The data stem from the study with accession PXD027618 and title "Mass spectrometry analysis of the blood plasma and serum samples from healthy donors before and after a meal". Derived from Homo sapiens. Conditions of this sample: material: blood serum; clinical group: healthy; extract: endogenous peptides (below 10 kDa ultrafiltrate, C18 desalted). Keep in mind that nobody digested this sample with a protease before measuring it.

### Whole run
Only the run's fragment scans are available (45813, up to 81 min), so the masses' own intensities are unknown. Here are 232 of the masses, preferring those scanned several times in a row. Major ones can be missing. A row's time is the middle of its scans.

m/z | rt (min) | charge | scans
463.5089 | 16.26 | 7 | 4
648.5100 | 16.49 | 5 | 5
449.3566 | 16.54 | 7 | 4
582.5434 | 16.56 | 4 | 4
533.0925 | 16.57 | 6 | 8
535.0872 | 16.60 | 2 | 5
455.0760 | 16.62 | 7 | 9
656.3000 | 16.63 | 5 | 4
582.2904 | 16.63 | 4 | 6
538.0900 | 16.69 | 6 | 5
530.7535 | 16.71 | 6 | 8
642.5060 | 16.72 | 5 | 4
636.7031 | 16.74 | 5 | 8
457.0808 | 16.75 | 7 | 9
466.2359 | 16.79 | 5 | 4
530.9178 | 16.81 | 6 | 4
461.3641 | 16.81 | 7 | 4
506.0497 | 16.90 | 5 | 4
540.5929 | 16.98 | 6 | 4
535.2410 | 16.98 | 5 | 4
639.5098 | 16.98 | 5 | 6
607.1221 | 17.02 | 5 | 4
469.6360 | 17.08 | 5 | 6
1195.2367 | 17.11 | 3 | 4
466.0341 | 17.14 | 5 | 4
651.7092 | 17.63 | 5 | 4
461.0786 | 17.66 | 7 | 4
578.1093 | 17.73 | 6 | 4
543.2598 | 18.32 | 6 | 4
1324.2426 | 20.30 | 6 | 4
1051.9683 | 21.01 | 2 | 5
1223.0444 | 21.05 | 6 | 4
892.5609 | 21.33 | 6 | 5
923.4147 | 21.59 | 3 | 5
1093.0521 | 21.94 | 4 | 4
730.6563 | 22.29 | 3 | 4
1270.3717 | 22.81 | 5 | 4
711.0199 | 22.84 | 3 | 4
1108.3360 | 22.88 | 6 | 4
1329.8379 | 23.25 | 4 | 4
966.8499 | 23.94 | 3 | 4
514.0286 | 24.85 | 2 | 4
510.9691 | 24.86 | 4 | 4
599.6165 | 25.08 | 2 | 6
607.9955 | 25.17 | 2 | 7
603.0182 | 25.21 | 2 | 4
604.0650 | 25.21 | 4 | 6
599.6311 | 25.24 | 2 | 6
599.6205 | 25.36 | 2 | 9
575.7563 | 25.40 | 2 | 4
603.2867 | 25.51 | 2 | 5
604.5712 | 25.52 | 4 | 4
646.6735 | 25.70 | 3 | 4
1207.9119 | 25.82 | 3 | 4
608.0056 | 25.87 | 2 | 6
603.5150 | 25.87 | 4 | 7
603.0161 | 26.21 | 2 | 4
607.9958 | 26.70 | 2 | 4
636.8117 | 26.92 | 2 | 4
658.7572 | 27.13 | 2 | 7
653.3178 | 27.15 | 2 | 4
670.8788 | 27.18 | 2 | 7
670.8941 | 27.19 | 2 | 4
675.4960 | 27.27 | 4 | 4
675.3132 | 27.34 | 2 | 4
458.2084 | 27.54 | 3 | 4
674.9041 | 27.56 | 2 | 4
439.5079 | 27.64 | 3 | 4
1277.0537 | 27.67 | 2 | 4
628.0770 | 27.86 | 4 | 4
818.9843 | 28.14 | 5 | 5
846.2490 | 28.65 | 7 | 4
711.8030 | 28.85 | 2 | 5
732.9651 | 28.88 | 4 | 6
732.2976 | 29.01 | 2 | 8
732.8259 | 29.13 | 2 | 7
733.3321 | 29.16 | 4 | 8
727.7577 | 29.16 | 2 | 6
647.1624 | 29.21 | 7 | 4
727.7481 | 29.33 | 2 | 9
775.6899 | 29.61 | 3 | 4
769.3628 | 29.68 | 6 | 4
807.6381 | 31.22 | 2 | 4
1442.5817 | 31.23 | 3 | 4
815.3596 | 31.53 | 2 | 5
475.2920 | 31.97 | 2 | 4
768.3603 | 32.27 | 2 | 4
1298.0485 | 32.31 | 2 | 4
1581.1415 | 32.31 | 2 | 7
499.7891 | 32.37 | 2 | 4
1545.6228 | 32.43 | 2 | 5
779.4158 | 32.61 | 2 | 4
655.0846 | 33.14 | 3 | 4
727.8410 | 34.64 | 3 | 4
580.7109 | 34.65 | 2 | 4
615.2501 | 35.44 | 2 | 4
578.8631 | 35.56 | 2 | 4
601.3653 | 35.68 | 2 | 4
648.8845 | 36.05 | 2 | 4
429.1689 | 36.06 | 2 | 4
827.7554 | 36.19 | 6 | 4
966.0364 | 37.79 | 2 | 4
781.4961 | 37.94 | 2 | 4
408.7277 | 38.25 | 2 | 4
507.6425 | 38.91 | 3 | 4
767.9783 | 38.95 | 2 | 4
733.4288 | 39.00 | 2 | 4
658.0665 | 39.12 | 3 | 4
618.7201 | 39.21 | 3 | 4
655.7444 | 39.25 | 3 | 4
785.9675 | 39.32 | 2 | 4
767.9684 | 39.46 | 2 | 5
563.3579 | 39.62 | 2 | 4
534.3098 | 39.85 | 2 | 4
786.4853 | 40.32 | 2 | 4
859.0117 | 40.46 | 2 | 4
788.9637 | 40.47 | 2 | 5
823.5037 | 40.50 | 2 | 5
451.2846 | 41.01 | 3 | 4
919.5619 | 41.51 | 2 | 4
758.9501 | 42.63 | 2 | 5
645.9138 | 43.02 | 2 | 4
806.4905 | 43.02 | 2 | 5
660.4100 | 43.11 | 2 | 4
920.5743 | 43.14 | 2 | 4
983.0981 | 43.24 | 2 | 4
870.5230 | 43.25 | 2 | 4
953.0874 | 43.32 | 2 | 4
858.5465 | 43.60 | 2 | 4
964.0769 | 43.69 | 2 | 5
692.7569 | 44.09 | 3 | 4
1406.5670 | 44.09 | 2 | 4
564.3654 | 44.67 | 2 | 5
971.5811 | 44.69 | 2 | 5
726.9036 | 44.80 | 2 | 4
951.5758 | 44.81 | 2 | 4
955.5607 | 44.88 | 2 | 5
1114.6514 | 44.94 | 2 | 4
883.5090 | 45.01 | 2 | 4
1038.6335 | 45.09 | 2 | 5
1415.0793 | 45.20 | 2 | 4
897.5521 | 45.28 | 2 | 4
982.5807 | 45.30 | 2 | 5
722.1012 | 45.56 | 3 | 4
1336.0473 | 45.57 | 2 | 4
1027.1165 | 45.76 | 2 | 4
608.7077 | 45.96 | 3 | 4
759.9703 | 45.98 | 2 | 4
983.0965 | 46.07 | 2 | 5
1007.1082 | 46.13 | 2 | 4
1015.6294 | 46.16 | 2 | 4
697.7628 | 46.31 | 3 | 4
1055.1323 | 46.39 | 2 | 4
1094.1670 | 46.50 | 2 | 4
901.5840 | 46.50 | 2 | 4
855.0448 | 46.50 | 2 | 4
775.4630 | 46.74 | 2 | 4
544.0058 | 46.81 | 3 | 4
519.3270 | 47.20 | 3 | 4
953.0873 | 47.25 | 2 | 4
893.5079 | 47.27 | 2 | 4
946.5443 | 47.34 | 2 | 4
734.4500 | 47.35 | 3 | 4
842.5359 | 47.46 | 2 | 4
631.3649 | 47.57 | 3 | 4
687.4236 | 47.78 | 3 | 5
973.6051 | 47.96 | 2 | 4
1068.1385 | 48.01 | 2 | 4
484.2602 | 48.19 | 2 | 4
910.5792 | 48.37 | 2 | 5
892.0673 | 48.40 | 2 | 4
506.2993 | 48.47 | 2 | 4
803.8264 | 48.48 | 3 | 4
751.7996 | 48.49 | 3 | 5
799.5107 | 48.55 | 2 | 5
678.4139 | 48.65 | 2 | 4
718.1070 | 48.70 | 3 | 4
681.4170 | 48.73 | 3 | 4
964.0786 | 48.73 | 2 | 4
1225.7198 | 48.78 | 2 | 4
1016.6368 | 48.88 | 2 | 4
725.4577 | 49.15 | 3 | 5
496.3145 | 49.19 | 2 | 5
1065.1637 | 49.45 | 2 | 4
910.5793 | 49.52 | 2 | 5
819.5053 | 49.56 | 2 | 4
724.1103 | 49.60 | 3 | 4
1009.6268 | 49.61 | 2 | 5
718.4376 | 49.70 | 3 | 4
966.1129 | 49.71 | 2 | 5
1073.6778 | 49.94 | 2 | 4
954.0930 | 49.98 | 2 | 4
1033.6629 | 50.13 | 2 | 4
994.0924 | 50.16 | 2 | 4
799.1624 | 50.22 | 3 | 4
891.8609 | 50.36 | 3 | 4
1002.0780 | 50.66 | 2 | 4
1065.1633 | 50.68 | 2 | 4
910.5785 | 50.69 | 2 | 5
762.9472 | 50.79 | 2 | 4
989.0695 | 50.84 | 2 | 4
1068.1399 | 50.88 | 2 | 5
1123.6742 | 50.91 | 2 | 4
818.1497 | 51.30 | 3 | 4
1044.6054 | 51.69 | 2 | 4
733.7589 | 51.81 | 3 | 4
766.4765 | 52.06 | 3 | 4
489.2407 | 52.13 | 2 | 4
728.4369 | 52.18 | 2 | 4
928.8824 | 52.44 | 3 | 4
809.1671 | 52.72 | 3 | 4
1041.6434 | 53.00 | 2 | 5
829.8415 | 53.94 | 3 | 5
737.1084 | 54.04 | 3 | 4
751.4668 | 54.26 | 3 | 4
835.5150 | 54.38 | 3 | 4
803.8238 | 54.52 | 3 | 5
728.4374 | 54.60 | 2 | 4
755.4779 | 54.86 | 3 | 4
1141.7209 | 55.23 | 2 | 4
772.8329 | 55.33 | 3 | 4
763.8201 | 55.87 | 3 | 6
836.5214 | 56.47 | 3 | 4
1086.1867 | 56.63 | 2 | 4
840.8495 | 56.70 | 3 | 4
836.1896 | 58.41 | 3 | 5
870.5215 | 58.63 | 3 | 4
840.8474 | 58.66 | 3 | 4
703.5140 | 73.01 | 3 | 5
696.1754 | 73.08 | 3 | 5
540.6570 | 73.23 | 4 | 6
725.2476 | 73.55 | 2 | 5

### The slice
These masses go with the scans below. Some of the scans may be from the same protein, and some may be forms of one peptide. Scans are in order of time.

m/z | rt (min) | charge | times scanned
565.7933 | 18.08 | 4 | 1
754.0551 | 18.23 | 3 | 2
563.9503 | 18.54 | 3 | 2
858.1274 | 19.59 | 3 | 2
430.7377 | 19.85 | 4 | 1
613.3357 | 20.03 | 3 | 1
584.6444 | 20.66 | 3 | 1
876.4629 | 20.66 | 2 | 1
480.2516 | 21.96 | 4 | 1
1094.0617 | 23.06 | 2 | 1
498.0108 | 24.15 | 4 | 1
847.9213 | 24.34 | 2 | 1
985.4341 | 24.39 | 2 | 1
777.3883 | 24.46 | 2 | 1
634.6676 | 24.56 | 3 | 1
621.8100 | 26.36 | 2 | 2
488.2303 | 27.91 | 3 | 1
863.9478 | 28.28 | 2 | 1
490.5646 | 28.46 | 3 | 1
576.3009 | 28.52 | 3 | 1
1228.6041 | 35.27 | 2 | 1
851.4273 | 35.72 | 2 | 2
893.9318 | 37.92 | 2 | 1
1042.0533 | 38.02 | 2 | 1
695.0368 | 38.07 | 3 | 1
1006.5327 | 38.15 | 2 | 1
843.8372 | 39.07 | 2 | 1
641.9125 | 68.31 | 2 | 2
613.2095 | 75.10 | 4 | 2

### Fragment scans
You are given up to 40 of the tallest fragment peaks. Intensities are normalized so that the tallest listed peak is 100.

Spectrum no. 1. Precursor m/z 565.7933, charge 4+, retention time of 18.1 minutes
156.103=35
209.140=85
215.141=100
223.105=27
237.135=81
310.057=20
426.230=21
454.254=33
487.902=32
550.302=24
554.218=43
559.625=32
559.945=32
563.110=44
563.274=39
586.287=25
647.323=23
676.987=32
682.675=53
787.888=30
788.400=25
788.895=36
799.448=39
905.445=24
Sequence: HVSDDMKTHKNPALKAQSGPV
Reliability: strong
Protein: Adenylyl cyclase-associated protein 1 (CAP1, Q01518)
Peak assignments:
a2+	209.140
y2+	215.141
b2+	237.135
b13+++	487.902
b5+	554.218
b19+++	682.675
b14++	787.888
b14++ isotope	788.400
b14++ 2nd isotope	788.895
y8+	799.448

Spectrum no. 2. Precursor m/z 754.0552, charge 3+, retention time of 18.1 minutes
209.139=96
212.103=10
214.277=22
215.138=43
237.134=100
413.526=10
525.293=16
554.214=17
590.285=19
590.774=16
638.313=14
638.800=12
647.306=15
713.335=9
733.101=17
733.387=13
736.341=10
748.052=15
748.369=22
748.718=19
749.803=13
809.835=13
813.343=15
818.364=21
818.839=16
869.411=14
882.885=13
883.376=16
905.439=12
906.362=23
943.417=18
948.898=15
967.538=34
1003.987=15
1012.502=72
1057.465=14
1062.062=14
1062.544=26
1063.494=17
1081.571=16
Same neutral mass as scan 1, at another charge and at about the same time. Shared peaks include that scan's b2+, b5+ and y2+.
Sequence: HVSDDMKTHKNPALKAQSGPV
Reliability: strong
Protein: Adenylyl cyclase-associated protein 1 (CAP1, Q01518)
Peak assignments:
a2+	209.139
int NP	212.103
y2+	215.138
b2+	237.134
b5+	554.214
b10++	590.285
b11-H2O++	638.313
b11-NH3++	638.800
b11++	647.306
parent-H2O+++	748.052
parent-NH3+++	748.369
b7+	813.343
y10+	967.538
y19-NH3++	1003.987
y19++	1012.502
y20++	1062.062
b20-NH3++	1063.494
y11+	1081.571

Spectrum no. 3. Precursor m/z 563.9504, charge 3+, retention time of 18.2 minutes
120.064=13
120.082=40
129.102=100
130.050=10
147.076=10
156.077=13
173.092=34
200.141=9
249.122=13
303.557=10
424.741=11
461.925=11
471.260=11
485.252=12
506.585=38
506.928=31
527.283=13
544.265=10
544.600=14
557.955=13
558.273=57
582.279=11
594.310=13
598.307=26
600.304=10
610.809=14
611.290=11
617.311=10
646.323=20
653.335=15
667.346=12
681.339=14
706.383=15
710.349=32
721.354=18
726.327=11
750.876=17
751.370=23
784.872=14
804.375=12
Sequence: NRQAGAAGSRMNFRPG
Reliability: very strong
Protein: Inter-alpha-trypsin inhibitor heavy chain H4 (ITIH4, Q14624)
Peak assignments:
immonium F	120.082
y2+	173.092
b10++	485.252
b5+	527.283
parent-H2O+++	557.955
parent-NH3+++	558.273
y11++	582.279
b6+	598.307
y12++	610.809
y13++	646.323
b13++	681.339
y14++	710.349
y6+	721.354
b14-NH3++	750.876
b14-NH3++ isotope	751.370

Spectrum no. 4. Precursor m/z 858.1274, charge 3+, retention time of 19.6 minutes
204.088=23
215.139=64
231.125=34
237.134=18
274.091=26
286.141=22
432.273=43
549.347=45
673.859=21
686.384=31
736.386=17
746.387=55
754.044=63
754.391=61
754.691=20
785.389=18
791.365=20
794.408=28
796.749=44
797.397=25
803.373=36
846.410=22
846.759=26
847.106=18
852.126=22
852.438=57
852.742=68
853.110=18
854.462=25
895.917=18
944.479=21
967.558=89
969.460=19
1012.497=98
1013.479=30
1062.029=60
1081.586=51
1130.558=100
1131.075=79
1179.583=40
Relative to scan 2, this peptide measures about 312.22 Da heavier. The peaks in common include scan 2's y2+, y10+, y11+ and y19++. Shifted by that mass, divided by the ion's charge: scan 2's b2+ to 549.347 (b5+ here), b10++ to 746.387 (b13++ here).
Sequence: ALKHVSDDMKTHKNPALKAQSGPV
Reliability: strong
Protein: Adenylyl cyclase-associated protein 1 (CAP1, Q01518)
Peak assignments:
y2+	215.139
int HV	237.134
b4-H2O+	432.273
b5+	549.347
y13++	673.859
y7+	686.384
b13++	746.387
y21+++	754.044
y21+++ isotope	754.391
b14-H2O++	794.408
y22+++	796.749
b14++	803.373
parent-H2O+++	852.126
parent-NH3+++	852.438
y10+	967.558
y19++	1012.497
y20++	1062.029
y11+	1081.586
y21++	1130.558
y21++ isotope	1131.075
b22++	1179.583

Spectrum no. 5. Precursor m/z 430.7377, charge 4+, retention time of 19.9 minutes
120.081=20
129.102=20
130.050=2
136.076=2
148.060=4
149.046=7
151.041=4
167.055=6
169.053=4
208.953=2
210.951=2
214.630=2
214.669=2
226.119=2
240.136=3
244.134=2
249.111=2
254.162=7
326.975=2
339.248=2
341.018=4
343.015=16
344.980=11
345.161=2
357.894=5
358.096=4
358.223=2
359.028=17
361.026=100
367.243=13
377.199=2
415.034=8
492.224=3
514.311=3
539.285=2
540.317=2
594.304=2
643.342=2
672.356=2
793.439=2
Sequence: RPLFEKKSLEDKTE
Reliability: very strong
Protein: Prothrombin (F2, P00734)
Peak assignments:
immonium F	120.081
y1-H2O+	130.050
y1+	148.060
y2+	249.111
b2+	254.162
a3+	339.248
b3+	367.243
y3+	377.199
y4+	492.224
b4+	514.311
y9++	539.285
b5+	643.342
b11++	672.356

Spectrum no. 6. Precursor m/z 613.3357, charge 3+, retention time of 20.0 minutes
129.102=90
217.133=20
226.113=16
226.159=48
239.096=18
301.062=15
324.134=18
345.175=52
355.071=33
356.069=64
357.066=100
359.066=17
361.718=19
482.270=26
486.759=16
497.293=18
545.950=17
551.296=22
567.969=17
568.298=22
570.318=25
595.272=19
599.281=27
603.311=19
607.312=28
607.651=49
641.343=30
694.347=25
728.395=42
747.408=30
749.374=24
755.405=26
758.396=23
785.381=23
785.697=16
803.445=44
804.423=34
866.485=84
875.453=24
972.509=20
Sequence: SGPVRSGPKPFSAPKPQT
Reliability: strong
Protein: Adenylyl cyclase-associated protein 1 (CAP1, Q01518)
Peak assignments:
y3+	345.175
b10++	482.270
y9++	486.759
b5+	497.293
y5+	570.318
parent-H2O+++	607.312
parent-NH3+++	607.651
b7+	641.343
y7+	728.395
b15++	747.408
b9+	866.485
y8+	875.453
y9+	972.509

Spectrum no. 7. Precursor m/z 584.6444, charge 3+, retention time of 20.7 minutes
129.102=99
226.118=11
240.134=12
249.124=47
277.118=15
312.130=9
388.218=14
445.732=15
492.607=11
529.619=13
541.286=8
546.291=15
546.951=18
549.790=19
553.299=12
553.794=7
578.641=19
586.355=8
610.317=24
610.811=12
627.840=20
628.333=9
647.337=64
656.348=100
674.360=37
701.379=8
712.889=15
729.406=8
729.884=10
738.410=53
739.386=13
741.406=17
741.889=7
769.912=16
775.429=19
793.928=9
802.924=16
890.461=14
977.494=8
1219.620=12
Sequence: FEKKSLEDKTEREL
Reliability: very strong
Protein: Prothrombin (F2, P00734)
Peak assignments:
a2+	249.124
b2+	277.118
y6++	388.218
y7++	445.732
y12+++	492.607
y4+	546.291
b9++	553.299
b9++ isotope	553.794
parent-H2O+++	578.641
y10++	610.317
y10++ isotope	610.811
y5+	647.337
y11++	674.360
y12-H2O++	729.406
y12-NH3++	729.884
y12++	738.410
y6+	775.429
y13-H2O++	793.928
y13++	802.924
y7+	890.461
b8+	977.494
y10+	1219.620

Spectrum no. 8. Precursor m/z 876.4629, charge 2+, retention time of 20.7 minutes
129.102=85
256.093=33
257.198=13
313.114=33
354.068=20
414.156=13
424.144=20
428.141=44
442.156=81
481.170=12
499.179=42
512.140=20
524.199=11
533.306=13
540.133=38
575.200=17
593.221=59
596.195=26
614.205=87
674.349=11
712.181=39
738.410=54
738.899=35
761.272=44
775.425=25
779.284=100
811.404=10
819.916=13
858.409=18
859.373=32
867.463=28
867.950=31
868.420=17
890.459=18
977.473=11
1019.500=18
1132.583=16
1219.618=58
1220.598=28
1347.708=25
The same neutral mass as scan 7, in a different charge state and at about the same time. Recurring here: that scan's b8+, y6+, y7+, y10+, y11++ and y12++.
Sequence: FEKKSLEDKTEREL
Reliability: very strong
Protein: Prothrombin (F2, P00734)
Peak assignments:
b4+	533.306
y11++	674.349
y12++	738.410
y12++ isotope	738.899
y6+	775.425
parent-H2O++	867.463
parent-NH3++	867.950
y7+	890.459
b8+	977.473
y8+	1019.500
y9+	1132.583
y10+	1219.618
y11+	1347.708

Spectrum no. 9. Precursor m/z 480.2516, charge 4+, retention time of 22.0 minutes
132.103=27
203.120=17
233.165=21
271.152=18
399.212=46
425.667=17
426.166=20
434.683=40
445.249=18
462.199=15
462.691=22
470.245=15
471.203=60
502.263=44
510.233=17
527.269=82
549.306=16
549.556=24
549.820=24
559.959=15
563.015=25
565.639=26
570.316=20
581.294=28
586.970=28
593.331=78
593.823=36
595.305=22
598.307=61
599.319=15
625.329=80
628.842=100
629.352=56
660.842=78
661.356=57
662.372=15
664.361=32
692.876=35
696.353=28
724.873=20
Compared with scan 3, this peptide measures about 228.15 Da heavier. Recurring here: scan 3's b6+. Shifted by that mass, divided by the ion's charge: scan 3's y11++ to 696.353 (y13++ here), y12++ to 724.873 (y14++ here).
Sequence: NRQAGAAGSRM(+15.99)NFRPGVL
Reliability: moderate
Close rivals: NRQAGAAGSRMNFRP(+15.99)GVL, very weak
The peaks do not settle the modification site.
Protein: Inter-alpha-trypsin inhibitor heavy chain H4 (ITIH4, Q14624)
Peak assignments (top candidate):
y1+	132.103
b2+	271.152
b3+	399.212
b4+	470.245
b5-NH3+	510.233
b5+	527.269
a6+	570.316
b6-NH3+	581.294
y11-CH4SO++	593.331
y11-CH4SO++ isotope	593.823
b6+	598.307
b6+ isotope	599.319
y11++	625.329
y12-CH4SO++	628.842
y12-CH4SO++ isotope	629.352
y12++	660.842
y13-CH4SO++	664.361
y14-CH4SO++	692.876
y13++	696.353
y14++	724.873

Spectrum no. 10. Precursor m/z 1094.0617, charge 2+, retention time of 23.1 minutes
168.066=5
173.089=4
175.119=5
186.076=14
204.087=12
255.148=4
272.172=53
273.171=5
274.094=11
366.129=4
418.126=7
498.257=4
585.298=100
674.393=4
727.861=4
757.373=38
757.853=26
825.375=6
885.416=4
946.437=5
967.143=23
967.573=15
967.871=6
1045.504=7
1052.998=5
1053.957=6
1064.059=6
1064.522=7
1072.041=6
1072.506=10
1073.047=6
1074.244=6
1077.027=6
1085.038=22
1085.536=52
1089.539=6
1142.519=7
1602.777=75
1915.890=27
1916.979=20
Sequence: FLKAVDTNRASVGQDSPEPR
Reliability: strong
Protein: Plexin domain-containing protein 2 (PLXDC2, Q6UX71)
Peak assignments:
y1+	175.119
y2-NH3+	255.148
y2+	272.172
y2+ isotope	273.171
y4+	498.257
y5+	585.298
b6+	674.393
y14++	757.373
y8+	885.416
parent-H2O++	1085.038
parent-NH3++	1085.536
y11+	1142.519
b15+	1602.777
b18+	1915.890

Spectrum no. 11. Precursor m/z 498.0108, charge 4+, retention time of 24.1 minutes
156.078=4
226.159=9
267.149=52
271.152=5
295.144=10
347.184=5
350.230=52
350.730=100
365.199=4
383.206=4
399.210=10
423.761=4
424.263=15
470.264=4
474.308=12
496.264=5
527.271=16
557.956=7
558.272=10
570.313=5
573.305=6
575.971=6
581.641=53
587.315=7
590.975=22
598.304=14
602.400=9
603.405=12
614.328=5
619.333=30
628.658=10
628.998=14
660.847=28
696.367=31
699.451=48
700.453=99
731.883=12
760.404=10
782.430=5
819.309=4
Relative to scan 3, this peptide measures about 299.18 Da heavier. Recurring here: scan 3's b5+ and b6+. Shifted by that mass, divided by the ion's charge: that scan's y11++ to 731.883 (y14++ here), y12++ to 760.404 (y15++ here).
Sequence: NRQAGAAGSRMNFRPGVLS
Reliability: very strong
Protein: Inter-alpha-trypsin inhibitor heavy chain H4 (ITIH4, Q14624)
Peak assignments:
b2+	271.152
b3+	399.210
b5+	527.271
b16+++	557.956
a6+	570.313
b17+++	590.975
b6+	598.304
b18+++	628.658
b18+++ isotope	628.998
y12++	660.847
y13++	696.367
y14++	731.883
y15++	760.404

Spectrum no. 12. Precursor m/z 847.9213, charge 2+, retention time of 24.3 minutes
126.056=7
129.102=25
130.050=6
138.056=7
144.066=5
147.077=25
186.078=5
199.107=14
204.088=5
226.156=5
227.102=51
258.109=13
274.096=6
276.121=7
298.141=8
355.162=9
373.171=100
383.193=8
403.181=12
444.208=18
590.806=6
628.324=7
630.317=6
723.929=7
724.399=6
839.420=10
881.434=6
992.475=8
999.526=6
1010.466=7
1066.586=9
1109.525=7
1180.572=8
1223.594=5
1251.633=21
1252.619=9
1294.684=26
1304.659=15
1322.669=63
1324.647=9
Sequence: EPLQARADEVAAAPEQ
Reliability: very strong
Protein: Neutrophil defensin 3 (DEFA3, P59666) (or a close relative)
Peak assignments:
y1-NH3+	130.050
y1+	147.077
a2+	199.107
b2+	227.102
y2-H2O+	258.109
y2+	276.121
int APE	298.141
y3-H2O+	355.162
y3+	373.171
y4+	444.208
b11++	590.806
parent-NH3++	839.420
b8+	881.434
b9-H2O+	992.475
b9+	1010.466
b10+	1109.525
b11+	1180.572
b12+	1251.633
b12+ isotope	1252.619
a13+	1294.684
b13-H2O+	1304.659
b13+	1322.669

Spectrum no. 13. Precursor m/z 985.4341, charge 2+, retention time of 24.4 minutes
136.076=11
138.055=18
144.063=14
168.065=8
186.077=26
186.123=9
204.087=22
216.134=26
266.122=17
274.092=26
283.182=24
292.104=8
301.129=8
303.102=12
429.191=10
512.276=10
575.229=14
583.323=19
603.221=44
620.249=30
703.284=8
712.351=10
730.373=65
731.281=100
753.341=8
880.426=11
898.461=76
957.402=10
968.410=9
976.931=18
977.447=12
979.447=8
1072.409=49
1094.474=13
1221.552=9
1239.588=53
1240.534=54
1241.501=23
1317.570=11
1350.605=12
Sequence: (+42.01)-MEYHQPEDPAPGKAGTAE
Reliability: strong
Protein: Ubiquitin carboxyl-terminal hydrolase MINDY-1 (MINDY1, Q8N5J2)
Peak assignments:
immonium Y	136.076
int GK	186.123
int HQ	266.122
int PGK	283.182
int YH	301.129
b2+	303.102
int YHQ	429.191
a4+	575.229
b4+	603.221
a5+	703.284
y8-H2O+	712.351
y8+	730.373
b5+	731.281
y10+	898.461
parent-NH3++	976.931
parent-NH3++ isotope	977.447
b8+	1072.409
y13+	1239.588
y14-NH3+	1350.605

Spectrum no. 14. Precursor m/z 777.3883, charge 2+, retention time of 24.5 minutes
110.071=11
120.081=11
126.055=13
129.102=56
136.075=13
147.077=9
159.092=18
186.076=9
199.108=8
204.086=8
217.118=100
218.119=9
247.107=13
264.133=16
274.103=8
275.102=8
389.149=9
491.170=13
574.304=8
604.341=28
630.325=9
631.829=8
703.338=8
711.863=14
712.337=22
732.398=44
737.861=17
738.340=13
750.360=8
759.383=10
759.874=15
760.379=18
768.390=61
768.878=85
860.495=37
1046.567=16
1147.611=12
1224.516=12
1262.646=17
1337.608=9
Sequence: QYDTWKQSTQRL
Reliability: very strong
Protein: Insulin-like growth factor 2 (IGF2, P01344)
Peak assignments:
immonium Y	136.075
immonium W	159.092
a2+	264.133
b2-NH3+	275.102
b3-H2O+	389.149
b4-NH3+	491.170
y9++	574.304
y5+	604.341
y10++	631.829
b11-NH3++	703.338
y6+	732.398
parent-H2O++	768.390
parent-NH3++	768.878
y7+	860.495
y8+	1046.567
y9+	1147.611
y10+	1262.646

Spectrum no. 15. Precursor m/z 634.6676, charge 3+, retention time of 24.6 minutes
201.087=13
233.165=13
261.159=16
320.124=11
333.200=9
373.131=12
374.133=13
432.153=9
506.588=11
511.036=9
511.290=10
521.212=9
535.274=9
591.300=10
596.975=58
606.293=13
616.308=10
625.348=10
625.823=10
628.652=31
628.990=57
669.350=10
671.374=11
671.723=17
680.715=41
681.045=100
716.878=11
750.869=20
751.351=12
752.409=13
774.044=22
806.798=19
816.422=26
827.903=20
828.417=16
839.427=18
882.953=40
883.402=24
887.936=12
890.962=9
Compared with scan 3, the neutral mass is about 212.15 Da heavier. Moved by the same mass, divided by the ion's charge: scan 3's y12++ to 716.878 (y14++ here), y13++ to 752.409 (y15++ here), y14++ to 816.422 (y16++ here).
Sequence: NRQAGAAGSRMNFRPGVL
Reliability: weak
Protein: Inter-alpha-trypsin inhibitor heavy chain H4 (ITIH4, Q14624), if the peptide is right
Peak assignments:
parent-H2O+++	628.652
parent-NH3+++	628.990
b7+	669.350
y6-NH3+	671.374
y14++	716.878
b14-NH3++	750.869
y15++	752.409
y16++	816.422
b16-NH3++	827.903
b16-NH3++ isotope	828.417

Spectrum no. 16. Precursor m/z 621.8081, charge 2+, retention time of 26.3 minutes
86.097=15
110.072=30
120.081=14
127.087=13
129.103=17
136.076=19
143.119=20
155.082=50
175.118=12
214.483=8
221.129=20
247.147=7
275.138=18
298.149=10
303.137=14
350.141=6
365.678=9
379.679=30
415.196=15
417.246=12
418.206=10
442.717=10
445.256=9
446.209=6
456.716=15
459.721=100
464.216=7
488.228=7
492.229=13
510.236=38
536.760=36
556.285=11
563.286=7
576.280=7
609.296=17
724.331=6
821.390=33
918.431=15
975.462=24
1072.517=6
Sequence: GLPGPPDVPDHAA
Reliability: very strong
Protein: Inter-alpha-trypsin inhibitor heavy chain H4 (ITIH4, Q14624)
Peak assignments:
immonium L/I	86.097
immonium H	110.072
int PG-CO	127.087
a2+	143.119
int PG	155.082
y3+	298.149
y9++	459.721
int PGPPD	464.216
y10++	488.228
y5-H2O+	492.229
y5+	510.236
y11++	536.760
int PGPPDV	563.286
y6+	609.296
y7+	724.331
y8+	821.390
y9+	918.431
y10+	975.462
y11+	1072.517

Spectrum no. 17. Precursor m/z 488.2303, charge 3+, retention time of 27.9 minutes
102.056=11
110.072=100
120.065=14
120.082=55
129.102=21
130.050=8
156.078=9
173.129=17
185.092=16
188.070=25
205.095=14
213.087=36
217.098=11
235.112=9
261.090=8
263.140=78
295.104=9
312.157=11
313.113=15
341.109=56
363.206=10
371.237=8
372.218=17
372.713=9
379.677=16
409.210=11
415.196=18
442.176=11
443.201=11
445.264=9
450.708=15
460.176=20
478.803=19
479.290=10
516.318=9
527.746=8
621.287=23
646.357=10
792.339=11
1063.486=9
Sequence: PPDVPDHAAYHPF
Reliability: very strong
Protein: Inter-alpha-trypsin inhibitor heavy chain H4 (ITIH4, Q14624)
Peak assignments:
immonium H	110.072
immonium F	120.082
int PD-CO	185.092
int PD	213.087
int AY	235.112
y2+	263.140
int PDV	312.157
b7++	379.677
b4+	409.210
b8++	415.196
int HAAY	443.201
b9++	450.708
y9++	527.746
b6+	621.287
b10+	1063.486

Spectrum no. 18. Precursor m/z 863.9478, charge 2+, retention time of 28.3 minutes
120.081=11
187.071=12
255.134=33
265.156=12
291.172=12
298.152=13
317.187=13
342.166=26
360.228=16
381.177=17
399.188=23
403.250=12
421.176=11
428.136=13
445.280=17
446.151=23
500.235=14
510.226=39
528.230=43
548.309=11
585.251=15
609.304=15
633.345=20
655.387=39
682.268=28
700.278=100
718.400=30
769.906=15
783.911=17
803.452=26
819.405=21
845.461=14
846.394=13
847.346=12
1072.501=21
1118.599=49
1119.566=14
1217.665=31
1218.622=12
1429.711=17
Compared with scan 16, the neutral mass is about 484.28 Da heavier. The peaks in common include that scan's y3+, y5+, y6+ and y11+.
Sequence: SRQLGLPGPPDVPDHAA
Reliability: strong
Protein: Inter-alpha-trypsin inhibitor heavy chain H4 (ITIH4, Q14624)
Peak assignments:
y3+	298.152
int PDHA	421.176
y5+	510.226
y6+	609.304
b6+	655.387
b15++	783.911
b16++	819.405
y11+	1072.501
b11+	1118.599
b12+	1217.665
b14+	1429.711

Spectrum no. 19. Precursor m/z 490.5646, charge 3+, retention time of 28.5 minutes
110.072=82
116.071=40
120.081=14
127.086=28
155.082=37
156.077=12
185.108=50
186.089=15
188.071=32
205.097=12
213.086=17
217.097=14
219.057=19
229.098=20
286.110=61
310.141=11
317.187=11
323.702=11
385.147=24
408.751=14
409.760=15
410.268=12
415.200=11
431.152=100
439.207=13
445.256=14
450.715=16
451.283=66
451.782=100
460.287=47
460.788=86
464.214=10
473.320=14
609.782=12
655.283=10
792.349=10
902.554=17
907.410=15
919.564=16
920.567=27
Sequence: PGPPDVPDHAAYHP
Reliability: strong
Protein: Inter-alpha-trypsin inhibitor heavy chain H4 (ITIH4, Q14624)
Peak assignments:
immonium H	110.072
y1+	116.071
a2+	127.086
b2+	155.082
int PPD	310.141
y12+++	439.207
b5+	464.214
y11++	609.782
int PDHAAY	655.283
y7-H2O+	792.349
y8+	907.410

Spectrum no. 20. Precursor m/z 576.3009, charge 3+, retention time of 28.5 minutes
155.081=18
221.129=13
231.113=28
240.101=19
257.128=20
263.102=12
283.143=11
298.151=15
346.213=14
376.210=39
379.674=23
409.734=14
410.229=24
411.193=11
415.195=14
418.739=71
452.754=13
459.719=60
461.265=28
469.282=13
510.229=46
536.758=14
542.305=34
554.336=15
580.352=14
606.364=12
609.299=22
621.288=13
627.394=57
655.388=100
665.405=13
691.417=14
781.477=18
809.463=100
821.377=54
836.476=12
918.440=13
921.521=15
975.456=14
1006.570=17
Same neutral mass as scan 18, in a different charge state and at about the same time. Shared peaks include scan 18's b6+, y3+, y5+ and y6+.
Sequence: SRQLGLPGPPDVPDHAA
Reliability: very strong
Protein: Inter-alpha-trypsin inhibitor heavy chain H4 (ITIH4, Q14624)
Peak assignments:
int PG	155.081
y3+	298.151
y8++	411.193
y9++	459.719
y5+	510.229
y11++	536.758
b5+	542.305
y6+	609.299
int PPDVPD	621.288
a6+	627.394
b6+	655.388
a8+	781.477
b8+	809.463
y8+	821.377
y9+	918.440
y10+	975.456

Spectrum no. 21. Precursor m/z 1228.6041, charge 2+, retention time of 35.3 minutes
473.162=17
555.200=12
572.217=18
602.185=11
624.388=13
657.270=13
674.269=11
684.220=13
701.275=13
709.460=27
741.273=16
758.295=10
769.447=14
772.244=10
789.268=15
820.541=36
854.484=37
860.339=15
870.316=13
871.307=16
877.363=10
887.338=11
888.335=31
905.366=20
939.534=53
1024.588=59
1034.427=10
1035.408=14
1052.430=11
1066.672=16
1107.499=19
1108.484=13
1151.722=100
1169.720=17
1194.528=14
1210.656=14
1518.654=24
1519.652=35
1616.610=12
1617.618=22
Sequence: unidentified

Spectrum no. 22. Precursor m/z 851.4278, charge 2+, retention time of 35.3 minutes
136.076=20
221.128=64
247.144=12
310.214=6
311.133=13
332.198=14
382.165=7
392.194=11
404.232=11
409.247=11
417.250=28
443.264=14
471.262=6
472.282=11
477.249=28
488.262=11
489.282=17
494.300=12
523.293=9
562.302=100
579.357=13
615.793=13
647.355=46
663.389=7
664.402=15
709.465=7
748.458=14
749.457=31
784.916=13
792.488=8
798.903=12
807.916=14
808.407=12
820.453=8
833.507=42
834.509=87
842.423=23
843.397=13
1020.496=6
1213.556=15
Sequence: (-17.03)-QAGAAGSRMNFRPGVLS
Reliability: strong
Protein: Inter-alpha-trypsin inhibitor heavy chain H4 (ITIH4, Q14624)
Peak assignments:
b4+	311.133
b5+	382.165
y5+	472.282
b12++	615.793
b16++	798.903
parent-H2O++	842.423
y9+	1020.496
b12-NH3+	1213.556

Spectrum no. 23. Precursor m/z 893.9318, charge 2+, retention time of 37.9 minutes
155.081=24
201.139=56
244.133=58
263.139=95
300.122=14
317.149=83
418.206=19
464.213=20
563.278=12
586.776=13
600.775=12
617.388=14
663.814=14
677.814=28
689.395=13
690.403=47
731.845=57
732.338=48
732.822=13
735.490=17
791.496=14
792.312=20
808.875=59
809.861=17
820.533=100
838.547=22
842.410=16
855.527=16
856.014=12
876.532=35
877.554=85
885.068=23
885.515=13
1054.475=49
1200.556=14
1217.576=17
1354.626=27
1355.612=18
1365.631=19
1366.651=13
Compared with scan 16, the neutral mass is about 544.25 Da heavier. Moved by the same mass, divided by the ion's charge: scan 16's y3+ to 842.410 (y7+ here), y5+ to 1054.475 (y9+ here), y8+ to 1365.631 (y12+ here), y9++ to 731.845 (y13++ here), y11++ to 808.875 (y15++ here).
Sequence: GLPGPPDVPDHAAYHPF
Reliability: strong
Protein: Inter-alpha-trypsin inhibitor heavy chain H4 (ITIH4, Q14624)
Peak assignments:
y2+	263.139
int PGPPD	464.213
y4+	563.278
y13++	731.845
y13++ isotope	732.338
y15++	808.875
y7+	842.410
y9+	1054.475
y12+	1365.631
y12+ isotope	1366.651

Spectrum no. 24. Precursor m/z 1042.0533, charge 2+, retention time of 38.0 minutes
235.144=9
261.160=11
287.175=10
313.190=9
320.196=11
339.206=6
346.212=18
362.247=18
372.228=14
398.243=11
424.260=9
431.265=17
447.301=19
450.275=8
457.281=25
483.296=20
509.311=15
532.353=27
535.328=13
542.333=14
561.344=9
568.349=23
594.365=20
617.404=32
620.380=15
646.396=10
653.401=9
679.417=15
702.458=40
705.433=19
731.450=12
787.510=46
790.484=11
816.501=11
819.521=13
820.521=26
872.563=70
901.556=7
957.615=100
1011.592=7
Sequence: GVLSSRQLGLPGPPDVPDHAA
Reliability: weak
Protein: Inter-alpha-trypsin inhibitor heavy chain H4 (ITIH4, Q14624), if the peptide is right
Peak assignments:
b4-H2O+	339.206
b10+	1011.592

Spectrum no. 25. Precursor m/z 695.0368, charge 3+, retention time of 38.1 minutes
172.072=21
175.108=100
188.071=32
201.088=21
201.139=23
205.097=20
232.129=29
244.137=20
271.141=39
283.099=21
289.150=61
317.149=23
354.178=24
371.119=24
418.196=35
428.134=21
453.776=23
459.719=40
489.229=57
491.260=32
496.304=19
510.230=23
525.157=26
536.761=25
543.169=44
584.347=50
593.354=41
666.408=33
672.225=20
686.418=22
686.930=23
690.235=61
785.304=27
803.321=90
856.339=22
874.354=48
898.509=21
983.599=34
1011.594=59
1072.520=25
Relative to scan 20, the neutral mass is about 356.21 Da heavier. Recurring here: that scan's y5+, y9++ and y11++. Moved by the same mass: that scan's b5+ to 898.509 (b9+ here), b6+ to 1011.594 (b10+ here).
Sequence: GVLSSRQLGLPGPPDVPDHAA
Reliability: weak
Protein: Inter-alpha-trypsin inhibitor heavy chain H4 (ITIH4, Q14624), if the peptide is right
Peak assignments:
y9++	459.719
y5+	510.230
y11++	536.761
b9+	898.509
a10+	983.599
b10+	1011.594

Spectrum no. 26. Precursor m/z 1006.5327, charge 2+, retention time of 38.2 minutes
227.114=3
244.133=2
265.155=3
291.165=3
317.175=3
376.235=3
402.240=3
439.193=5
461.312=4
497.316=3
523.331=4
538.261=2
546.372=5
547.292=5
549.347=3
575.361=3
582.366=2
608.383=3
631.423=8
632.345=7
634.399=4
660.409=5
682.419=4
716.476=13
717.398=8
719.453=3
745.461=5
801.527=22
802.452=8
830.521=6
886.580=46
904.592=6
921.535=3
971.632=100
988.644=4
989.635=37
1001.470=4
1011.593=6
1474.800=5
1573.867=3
Sequence: GVLSSRQLGLPGPPDVPDHA
Reliability: weak
Protein: Inter-alpha-trypsin inhibitor heavy chain H4 (ITIH4, Q14624), if the peptide is right
Peak assignments:
y2+	227.114
y4+	439.193
y5+	538.261
y10+	1001.470
b10+	1011.593
b15+	1474.800
b16+	1573.867

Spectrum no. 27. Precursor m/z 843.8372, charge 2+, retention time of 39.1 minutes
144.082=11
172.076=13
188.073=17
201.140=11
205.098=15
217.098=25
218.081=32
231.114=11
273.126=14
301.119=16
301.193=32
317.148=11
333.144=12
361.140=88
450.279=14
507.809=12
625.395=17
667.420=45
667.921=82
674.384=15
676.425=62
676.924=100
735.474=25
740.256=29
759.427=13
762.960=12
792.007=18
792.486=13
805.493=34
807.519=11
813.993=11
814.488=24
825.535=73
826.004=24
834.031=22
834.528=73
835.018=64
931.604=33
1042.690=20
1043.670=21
Sequence: no confident match

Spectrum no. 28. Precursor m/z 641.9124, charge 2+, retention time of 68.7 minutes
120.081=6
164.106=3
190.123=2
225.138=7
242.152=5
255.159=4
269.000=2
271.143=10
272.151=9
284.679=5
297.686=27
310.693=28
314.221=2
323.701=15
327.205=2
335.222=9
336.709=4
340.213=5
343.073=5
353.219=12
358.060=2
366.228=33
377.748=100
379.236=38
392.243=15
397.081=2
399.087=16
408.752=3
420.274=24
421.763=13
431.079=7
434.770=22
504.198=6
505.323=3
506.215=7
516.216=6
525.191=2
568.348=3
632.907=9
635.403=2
Sequence: not identified

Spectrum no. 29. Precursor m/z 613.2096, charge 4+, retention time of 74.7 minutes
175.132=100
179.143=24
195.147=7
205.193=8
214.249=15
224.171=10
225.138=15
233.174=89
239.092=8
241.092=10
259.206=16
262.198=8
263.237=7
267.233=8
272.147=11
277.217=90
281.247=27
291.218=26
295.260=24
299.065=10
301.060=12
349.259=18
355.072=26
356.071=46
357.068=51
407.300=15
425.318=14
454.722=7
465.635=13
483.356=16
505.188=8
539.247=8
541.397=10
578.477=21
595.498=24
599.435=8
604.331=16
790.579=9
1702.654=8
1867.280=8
Sequence: none found

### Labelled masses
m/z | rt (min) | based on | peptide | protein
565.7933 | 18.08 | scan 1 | HVSDDMKTHKNPALKAQSGPV | CAP1
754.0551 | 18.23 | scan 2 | HVSDDMKTHKNPALKAQSGPV | CAP1
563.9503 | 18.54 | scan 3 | NRQAGAAGSRMNFRPG | ITIH4
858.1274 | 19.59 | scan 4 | ALKHVSDDMKTHKNPALKAQSGPV | CAP1
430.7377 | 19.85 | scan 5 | RPLFEKKSLEDKTE | F2
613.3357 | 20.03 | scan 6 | SGPVRSGPKPFSAPKPQT | CAP1
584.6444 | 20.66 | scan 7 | FEKKSLEDKTEREL | F2
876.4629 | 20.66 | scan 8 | FEKKSLEDKTEREL | F2
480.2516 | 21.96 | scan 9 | NRQAGAAGSRM(+15.99)NFRPGVL (site uncertain) | ITIH4
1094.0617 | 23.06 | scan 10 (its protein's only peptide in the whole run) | FLKAVDTNRASVGQDSPEPR | PLXDC2 (rests on one peptide)
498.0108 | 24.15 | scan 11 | NRQAGAAGSRMNFRPGVLS | ITIH4
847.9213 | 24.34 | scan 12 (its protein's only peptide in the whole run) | EPLQARADEVAAAPEQ | DEFA3 (or a close relative) (rests on one peptide)
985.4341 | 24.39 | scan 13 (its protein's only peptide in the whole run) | (+42.01)-MEYHQPEDPAPGKAGTAE | MINDY1 (rests on one peptide)
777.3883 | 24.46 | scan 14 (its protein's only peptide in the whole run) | QYDTWKQSTQRL | IGF2 (rests on one peptide)
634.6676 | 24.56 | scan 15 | NRQAGAAGSRMNFRPGVL (uncertain) | ITIH4, if the peptide is right
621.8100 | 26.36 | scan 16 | GLPGPPDVPDHAA | ITIH4
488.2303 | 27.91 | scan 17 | PPDVPDHAAYHPF | ITIH4
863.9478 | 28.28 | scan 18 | SRQLGLPGPPDVPDHAA | ITIH4
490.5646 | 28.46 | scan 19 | PGPPDVPDHAAYHP | ITIH4
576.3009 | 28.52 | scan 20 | SRQLGLPGPPDVPDHAA | ITIH4
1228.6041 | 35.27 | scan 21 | unknown | -
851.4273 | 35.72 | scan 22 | (-17.03)-QAGAAGSRMNFRPGVLS | ITIH4
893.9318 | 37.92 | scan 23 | GLPGPPDVPDHAAYHPF | ITIH4
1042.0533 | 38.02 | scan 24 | GVLSSRQLGLPGPPDVPDHAA (uncertain) | ITIH4, if the peptide is right
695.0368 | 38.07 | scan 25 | GVLSSRQLGLPGPPDVPDHAA (uncertain) | ITIH4, if the peptide is right
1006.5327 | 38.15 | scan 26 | GVLSSRQLGLPGPPDVPDHA (uncertain) | ITIH4, if the peptide is right
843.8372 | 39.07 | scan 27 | unknown | -
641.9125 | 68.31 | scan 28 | unknown | -
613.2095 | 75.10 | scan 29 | unknown | -

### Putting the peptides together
- Scans 1, 2, 4 and 6: 3 peptides of Adenylyl cyclase-associated protein 1 (CAP1, Q01518). These scans cover residues 270-307 of its 475 residues.
- Scans 3, 9, 11, 16, 17, 18, 19, 20, 22 and 23: 9 peptides of Inter-alpha-trypsin inhibitor heavy chain H4 (ITIH4, Q14624). These scans cover residues 648-687 of its 930 residues. Scans 15, 24, 25 and 26 may belong here too.
- Scans 5, 7 and 8: 2 peptides of Prothrombin (F2, P00734). These scans cover residues 339-355 of its 622 residues.